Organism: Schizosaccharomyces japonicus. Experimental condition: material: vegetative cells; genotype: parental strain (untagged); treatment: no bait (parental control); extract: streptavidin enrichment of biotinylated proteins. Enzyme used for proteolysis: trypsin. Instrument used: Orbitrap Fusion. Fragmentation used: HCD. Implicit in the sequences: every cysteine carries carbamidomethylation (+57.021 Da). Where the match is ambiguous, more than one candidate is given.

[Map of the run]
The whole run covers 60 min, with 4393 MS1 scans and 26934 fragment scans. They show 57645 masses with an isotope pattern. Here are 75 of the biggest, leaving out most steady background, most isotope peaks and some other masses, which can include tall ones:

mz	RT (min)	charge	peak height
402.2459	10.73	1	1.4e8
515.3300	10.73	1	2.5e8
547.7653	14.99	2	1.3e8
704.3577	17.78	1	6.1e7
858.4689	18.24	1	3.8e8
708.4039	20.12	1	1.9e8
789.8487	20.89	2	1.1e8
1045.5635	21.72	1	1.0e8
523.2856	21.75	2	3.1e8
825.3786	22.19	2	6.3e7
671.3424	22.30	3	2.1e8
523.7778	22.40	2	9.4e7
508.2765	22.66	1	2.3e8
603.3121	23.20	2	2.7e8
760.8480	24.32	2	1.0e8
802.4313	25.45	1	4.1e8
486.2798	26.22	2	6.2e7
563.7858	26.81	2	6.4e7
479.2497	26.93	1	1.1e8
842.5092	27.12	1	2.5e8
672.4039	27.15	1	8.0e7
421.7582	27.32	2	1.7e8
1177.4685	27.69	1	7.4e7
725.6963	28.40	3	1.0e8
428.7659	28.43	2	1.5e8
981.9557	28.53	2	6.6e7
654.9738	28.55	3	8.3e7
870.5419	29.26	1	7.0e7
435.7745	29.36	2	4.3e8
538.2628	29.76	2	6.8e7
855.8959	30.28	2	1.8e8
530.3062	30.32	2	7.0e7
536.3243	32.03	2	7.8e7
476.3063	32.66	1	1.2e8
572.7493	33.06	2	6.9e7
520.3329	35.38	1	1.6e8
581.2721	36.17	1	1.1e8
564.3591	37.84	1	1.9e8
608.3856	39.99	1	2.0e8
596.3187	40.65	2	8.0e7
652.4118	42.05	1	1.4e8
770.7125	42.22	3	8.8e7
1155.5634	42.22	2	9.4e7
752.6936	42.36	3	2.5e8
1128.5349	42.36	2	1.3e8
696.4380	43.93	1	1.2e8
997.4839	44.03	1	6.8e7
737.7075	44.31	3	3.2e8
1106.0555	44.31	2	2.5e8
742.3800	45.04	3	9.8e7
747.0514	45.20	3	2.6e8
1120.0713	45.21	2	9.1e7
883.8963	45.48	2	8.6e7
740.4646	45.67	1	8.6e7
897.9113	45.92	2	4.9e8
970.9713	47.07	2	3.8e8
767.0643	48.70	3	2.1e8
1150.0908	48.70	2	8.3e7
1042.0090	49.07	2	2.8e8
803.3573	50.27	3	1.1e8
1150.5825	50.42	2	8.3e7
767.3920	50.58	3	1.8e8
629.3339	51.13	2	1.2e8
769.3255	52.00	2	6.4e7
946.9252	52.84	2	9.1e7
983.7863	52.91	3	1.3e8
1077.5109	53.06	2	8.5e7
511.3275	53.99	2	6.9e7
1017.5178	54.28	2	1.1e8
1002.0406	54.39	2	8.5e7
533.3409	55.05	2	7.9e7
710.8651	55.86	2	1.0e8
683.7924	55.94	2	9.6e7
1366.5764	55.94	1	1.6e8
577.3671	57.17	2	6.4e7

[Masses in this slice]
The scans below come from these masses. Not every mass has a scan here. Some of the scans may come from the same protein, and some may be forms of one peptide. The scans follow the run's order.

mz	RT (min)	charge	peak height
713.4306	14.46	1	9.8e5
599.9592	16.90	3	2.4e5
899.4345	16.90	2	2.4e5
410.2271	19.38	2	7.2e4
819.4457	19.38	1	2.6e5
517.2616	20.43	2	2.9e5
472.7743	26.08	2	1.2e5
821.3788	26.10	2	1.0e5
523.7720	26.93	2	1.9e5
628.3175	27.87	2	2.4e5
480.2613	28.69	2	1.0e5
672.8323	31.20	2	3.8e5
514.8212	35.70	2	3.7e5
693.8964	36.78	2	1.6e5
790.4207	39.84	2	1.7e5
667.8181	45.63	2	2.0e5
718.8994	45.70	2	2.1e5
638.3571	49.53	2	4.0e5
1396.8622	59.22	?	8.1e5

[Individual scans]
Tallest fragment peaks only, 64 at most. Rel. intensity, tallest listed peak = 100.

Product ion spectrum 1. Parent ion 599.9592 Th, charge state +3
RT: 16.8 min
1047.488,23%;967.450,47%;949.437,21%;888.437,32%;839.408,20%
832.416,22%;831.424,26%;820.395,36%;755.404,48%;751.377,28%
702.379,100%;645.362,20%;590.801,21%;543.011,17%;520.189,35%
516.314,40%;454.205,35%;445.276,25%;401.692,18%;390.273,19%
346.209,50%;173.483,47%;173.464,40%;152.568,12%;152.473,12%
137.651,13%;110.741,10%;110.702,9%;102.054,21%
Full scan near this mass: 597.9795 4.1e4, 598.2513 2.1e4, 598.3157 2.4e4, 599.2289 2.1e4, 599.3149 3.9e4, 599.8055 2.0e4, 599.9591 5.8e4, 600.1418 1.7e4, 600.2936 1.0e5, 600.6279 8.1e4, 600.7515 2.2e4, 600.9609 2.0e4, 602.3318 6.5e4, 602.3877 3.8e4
Fragment assignments:
y3: 346.209
y4: 445.276
y5: 516.314
y6: 645.362
y7: 702.379
y8: 831.424
y10: 1047.488
b4: 454.205
b7: 751.377
b9: 967.450
b8-H2O: 820.395
b9-H2O: 949.437
E immonium: 102.054
Matches:
  TSQHPVTSEEGEAVAQK 0.99

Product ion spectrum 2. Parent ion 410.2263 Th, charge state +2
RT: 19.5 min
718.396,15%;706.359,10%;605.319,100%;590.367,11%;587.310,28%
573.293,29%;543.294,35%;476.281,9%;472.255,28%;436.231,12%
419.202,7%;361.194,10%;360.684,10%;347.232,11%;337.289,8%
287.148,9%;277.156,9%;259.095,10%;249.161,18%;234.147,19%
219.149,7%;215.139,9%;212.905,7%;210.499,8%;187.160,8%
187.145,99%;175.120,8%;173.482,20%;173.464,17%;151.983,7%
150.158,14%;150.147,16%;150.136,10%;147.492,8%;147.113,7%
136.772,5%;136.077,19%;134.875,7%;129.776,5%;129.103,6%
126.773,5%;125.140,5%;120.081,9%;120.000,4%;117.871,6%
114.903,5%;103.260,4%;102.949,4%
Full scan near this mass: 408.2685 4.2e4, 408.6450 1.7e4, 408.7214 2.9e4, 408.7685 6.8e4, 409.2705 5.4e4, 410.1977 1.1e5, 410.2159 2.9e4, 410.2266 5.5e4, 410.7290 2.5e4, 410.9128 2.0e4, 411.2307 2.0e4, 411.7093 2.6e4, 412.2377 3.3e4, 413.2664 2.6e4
Fragment assignments:
y1: 147.113
y2: 234.147
y3: 347.232
y4: 476.281
y5: 605.319
y6: 718.396
b2: 215.139
y1-H2O: 129.103
y5-H2O: 587.310
a2: 187.145
int EE: 259.095
Matches:
  TIEELSK 0.99

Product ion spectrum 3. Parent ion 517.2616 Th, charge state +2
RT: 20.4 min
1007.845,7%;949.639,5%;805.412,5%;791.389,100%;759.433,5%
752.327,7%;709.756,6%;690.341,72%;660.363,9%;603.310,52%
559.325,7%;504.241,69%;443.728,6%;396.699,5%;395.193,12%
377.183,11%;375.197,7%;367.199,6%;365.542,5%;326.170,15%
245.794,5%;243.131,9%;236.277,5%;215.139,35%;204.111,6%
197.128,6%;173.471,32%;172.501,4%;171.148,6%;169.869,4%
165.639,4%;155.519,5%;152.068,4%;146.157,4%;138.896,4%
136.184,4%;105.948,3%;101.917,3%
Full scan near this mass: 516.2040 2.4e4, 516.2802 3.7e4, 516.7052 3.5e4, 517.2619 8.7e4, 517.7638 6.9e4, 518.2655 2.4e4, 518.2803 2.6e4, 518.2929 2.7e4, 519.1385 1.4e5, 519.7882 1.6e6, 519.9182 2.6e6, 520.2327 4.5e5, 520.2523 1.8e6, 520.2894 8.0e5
Fragment assignments:
y3: 375.197
y4: 504.241
y5: 603.310
y6: 690.341
y7: 791.389
b2: 243.131
b3-H2O: 326.170
a2: 215.139
Matches:
  ELTSVEEAR 0.99

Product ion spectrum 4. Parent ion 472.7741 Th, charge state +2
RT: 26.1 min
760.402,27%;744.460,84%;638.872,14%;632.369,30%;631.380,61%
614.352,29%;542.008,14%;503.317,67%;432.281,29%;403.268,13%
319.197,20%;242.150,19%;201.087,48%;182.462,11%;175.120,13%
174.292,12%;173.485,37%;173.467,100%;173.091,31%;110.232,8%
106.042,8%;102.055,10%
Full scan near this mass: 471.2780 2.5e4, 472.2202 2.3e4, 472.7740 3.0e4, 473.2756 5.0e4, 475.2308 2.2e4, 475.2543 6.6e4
Fragment assignments:
y3: 319.197
y4: 432.281
y5: 503.317
y6: 631.380
y7: 744.460
b2: 201.087
y6-NH3: 614.352
a2: 173.091
int LQ: 242.150
E immonium: 102.055
Matches:
  AELQALATK 0.99

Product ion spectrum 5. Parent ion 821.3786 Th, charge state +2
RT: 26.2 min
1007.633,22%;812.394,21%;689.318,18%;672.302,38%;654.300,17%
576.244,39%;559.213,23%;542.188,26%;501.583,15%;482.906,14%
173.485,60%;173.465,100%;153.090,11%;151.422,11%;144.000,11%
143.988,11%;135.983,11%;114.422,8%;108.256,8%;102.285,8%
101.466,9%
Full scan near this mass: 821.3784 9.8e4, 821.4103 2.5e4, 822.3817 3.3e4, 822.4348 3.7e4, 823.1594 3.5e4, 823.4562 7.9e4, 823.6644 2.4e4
Fragment assignments: no ion series assigned
Matches: unassigned

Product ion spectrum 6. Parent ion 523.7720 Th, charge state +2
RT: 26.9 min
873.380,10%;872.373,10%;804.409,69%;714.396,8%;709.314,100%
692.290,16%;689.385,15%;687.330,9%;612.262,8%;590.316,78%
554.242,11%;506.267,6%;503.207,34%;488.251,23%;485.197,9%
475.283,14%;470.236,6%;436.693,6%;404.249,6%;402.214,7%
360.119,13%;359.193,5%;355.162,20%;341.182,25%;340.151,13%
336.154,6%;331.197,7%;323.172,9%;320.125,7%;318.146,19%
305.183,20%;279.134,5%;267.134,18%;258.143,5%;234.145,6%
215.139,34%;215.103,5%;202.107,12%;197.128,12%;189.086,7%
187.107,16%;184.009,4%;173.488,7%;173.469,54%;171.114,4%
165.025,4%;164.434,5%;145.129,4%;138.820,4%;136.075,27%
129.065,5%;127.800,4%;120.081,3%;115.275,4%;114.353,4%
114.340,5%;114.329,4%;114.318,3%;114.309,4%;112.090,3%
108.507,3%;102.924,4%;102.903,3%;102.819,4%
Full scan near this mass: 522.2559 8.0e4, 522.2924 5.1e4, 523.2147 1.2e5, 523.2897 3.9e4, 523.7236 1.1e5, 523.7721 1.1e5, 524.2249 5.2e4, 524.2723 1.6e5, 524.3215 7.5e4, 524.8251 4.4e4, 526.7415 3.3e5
Fragment assignments:
y2: 234.145
y3: 305.183
y4: 404.249
y5: 475.283
y6: 590.316
y7: 689.385
y8: 804.409
b3-H2O: 340.151
b5-H2O: 554.242
a2: 215.139
int VAS: 258.143
Matches:
  EIDVDAVASK 0.99

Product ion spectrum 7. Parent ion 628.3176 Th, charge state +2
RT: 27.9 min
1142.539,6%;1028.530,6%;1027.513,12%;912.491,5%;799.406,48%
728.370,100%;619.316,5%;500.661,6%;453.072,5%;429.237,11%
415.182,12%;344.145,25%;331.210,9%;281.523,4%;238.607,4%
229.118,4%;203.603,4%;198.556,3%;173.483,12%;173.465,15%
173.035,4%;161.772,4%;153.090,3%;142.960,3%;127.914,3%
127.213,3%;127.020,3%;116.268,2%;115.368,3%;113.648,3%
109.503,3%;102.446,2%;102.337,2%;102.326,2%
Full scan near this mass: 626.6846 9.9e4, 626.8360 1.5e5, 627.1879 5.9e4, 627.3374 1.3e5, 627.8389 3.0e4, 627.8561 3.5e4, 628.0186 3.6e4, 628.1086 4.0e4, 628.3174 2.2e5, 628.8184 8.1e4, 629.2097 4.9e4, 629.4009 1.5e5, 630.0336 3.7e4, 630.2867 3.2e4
Fragment assignments:
y3: 331.210
y7: 728.370
y8: 799.406
y9: 912.491
y10: 1027.513
y11: 1142.539
b2: 229.118
b3: 344.145
precursor-H2O++: 619.316
int DDIA: 415.182
Matches:
  LDDIAPNADGVR 0.99

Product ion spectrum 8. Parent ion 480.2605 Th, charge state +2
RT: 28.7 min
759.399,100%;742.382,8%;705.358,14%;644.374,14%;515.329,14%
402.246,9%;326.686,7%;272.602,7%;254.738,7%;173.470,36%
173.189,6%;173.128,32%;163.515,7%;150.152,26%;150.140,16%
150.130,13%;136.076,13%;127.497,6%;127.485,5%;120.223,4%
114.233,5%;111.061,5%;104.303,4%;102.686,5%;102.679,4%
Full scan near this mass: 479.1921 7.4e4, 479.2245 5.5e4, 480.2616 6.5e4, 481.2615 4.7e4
Fragment assignments:
y3: 402.246
y4: 515.329
y5: 644.374
y6: 759.399
y6-NH3: 742.382
a2: 173.128
Matches:
  TVDEILNR 0.85

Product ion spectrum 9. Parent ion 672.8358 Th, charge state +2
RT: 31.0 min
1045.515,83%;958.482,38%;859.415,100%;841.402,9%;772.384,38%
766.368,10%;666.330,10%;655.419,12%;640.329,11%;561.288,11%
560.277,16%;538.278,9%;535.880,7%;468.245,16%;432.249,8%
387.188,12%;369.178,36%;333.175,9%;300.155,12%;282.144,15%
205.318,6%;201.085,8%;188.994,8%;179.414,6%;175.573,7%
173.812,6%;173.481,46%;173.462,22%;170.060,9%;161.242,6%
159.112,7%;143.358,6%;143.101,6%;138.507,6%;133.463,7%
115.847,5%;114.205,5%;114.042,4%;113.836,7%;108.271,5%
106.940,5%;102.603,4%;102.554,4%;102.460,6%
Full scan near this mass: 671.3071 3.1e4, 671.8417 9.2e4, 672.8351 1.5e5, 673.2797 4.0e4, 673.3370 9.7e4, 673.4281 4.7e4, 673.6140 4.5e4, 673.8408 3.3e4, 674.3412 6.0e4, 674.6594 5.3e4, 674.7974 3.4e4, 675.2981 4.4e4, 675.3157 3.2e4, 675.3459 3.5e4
Fragment assignments:
y3: 333.175
y4: 432.249
y5: 561.288
y7: 772.384
y8: 859.415
y9: 958.482
y10: 1045.515
b2: 201.085
b3: 300.155
b4: 387.188
y8-H2O: 841.402
b3-H2O: 282.144
b4-H2O: 369.178
b5-H2O: 468.245
b8-H2O: 766.368
Matches:
  [Acetyl]-ASVSVSPNEVGEK 0.99

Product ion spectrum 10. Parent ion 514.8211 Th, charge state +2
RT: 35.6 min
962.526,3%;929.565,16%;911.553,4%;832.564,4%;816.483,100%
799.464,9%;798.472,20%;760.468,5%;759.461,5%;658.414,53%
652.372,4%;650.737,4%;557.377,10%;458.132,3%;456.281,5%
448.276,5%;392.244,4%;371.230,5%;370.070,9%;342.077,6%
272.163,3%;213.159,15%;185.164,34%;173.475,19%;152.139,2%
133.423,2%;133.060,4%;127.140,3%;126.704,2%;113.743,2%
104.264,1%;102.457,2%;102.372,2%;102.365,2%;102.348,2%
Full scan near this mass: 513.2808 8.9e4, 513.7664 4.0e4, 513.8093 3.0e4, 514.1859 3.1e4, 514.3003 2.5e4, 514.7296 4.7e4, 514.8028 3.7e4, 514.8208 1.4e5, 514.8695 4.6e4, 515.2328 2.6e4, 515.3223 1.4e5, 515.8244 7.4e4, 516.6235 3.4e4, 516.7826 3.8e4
Fragment assignments:
y4: 448.276
y6: 658.414
y7: 759.461
y8: 816.483
y9: 929.565
b2: 213.159
b4: 371.230
y8-H2O: 798.472
y9-H2O: 911.553
y9-H2O++: 456.281
a2: 185.164
int LGT: 272.163
Matches:
  VLGTPISTLK 0.99

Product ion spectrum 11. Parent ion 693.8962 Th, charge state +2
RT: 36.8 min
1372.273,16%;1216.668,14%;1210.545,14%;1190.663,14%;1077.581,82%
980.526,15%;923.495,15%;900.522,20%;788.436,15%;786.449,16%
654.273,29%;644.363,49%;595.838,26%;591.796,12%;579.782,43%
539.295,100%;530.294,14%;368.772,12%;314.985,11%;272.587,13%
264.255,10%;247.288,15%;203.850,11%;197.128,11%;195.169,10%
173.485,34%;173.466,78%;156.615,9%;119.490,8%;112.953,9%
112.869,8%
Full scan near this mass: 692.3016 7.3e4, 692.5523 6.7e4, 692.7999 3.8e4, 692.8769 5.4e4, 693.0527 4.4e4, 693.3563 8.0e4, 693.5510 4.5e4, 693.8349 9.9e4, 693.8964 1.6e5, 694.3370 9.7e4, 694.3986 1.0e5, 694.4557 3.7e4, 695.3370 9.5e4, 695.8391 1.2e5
Fragment assignments:
y8: 786.449
y9: 923.495
y10: 980.526
y11: 1077.581
y11++: 539.295
y12: 1190.663
y12++: 595.838
y13++: 644.363
b2: 197.128
y11-H2O++: 530.294
Matches:
  VPLPGHGVLLGGDR 0.90

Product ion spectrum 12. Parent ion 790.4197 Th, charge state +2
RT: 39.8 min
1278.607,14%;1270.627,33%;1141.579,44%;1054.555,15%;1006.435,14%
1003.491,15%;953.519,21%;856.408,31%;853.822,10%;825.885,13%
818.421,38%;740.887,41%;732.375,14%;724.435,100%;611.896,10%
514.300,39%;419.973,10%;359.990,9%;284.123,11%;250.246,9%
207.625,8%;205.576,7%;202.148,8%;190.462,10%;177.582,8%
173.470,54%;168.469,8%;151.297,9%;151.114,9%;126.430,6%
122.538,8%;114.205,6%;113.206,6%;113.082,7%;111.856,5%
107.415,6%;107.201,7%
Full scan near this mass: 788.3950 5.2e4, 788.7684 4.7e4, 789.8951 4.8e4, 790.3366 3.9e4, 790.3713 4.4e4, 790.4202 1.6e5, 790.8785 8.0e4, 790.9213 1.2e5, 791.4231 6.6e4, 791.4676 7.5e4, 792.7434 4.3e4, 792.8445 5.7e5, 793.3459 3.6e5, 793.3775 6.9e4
Fragment assignments:
y4: 514.300
y6: 724.435
y8: 953.519
y9: 1054.555
y10: 1141.579
y11: 1270.627
y13++: 740.887
b8: 856.408
y13-NH3++: 732.375
Matches:
  VPIESTNDPLPLER 0.99

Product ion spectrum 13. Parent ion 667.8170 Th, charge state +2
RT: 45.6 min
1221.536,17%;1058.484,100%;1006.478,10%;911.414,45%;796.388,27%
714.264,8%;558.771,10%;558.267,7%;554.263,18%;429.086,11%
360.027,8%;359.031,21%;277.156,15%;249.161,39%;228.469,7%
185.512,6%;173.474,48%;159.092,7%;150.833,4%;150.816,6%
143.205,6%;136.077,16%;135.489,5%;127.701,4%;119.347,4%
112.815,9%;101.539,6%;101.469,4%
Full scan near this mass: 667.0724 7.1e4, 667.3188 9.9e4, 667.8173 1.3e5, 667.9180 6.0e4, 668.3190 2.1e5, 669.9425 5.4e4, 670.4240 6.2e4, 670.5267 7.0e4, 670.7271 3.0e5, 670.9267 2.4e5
Fragment assignments:
y4: 554.263
y6: 796.388
y7: 911.414
y8: 1058.484
y9: 1221.536
b2: 277.156
a2: 249.161
Y immonium: 136.077
Matches:
  LYFDELSYER 0.99

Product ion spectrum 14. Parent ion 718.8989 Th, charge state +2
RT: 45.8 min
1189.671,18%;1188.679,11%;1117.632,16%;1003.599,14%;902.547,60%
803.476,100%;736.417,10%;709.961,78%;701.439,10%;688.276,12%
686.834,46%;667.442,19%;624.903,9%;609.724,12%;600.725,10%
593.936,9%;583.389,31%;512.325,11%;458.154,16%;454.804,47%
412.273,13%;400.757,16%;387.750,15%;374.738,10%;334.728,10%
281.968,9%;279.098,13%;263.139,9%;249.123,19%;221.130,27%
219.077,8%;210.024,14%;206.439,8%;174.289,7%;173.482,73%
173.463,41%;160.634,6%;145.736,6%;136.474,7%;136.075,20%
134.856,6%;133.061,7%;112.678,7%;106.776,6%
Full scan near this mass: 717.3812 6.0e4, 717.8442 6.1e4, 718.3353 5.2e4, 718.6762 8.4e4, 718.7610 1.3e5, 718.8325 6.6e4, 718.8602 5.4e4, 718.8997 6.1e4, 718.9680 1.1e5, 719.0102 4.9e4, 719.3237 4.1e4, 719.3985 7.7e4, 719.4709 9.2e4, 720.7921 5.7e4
Fragment assignments:
y5: 583.389
y7: 803.476
y8: 902.547
y9: 1003.599
y10: 1117.632
y11: 1188.679
b2: 249.123
a2: 221.130
Y immonium: 136.075
Matches:
  TFANTVGYPVLVR 0.99

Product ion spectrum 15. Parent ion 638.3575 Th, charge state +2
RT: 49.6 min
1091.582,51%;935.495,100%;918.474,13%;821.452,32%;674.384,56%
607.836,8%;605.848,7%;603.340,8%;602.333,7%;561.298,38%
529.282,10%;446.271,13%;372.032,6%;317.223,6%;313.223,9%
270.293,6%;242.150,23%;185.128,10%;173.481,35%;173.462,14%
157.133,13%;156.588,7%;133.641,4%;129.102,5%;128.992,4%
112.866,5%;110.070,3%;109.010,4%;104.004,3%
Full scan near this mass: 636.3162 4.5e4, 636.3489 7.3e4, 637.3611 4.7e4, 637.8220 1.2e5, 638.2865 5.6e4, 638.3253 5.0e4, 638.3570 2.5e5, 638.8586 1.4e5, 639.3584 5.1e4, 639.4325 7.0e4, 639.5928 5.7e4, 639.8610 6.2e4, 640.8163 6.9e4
Fragment assignments:
y4: 446.271
y5: 561.298
y6: 674.384
y7: 821.452
y8: 935.495
y10: 1091.582
b2: 185.128
b3: 242.150
b6: 602.333
y8-NH3: 918.474
a2: 157.133
Matches:
  ALGVNFIDVATR 0.99

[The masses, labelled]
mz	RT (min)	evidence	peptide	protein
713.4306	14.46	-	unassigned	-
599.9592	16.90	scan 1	TSQHPVTSEEGEAVAQK	rho1
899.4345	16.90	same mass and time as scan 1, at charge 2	TSQHPVTSEEGEAVAQK	rho1
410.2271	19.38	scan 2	TIEELSK	rho1
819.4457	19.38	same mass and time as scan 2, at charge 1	TIEELSK	rho1
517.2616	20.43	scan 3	ELTSVEEAR	arg4
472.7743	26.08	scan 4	AELQALATK	arg4
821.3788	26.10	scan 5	unassigned	-
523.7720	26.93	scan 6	EIDVDAVASK	arg4
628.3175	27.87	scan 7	LDDIAPNADGVR	aim21
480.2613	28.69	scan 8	TVDEILNR	aim21
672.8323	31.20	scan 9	[Acetyl]-ASVSVSPNEVGEK	anc1
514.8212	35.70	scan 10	VLGTPISTLK	arg4
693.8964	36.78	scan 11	VPLPGHGVLLGGDR	arg4
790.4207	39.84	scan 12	VPIESTNDPLPLER	aim21
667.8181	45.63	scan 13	LYFDELSYER	arg4
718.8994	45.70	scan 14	TFANTVGYPVLVR	arg4
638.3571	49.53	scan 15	ALGVNFIDVATR	arg4
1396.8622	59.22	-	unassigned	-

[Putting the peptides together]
- Scans 1 and 2: 2 peptides of Rho family GTPase Rho1 (rho1, B6K7F7). These scans cover residues 128-151 of its 200 residues.
- Scans 3, 4, 6, 10, 11, 13, 14 and 15: 8 peptides of Carbamoyl phosphate synthase arginine-specific large chain, mitochondrial (arg4, B6JVJ9). These scans cover residues 203-212, 274-282, 651-660, 729-750, 796-805, 898-909 and 982-995 of its 1125 residues.
- Scans 7, 8 and 12: 3 peptides of DUF3210 family protein (aim21, B6K644). These scans cover residues 74-81, 119-130 and 264-277 of its 623 residues.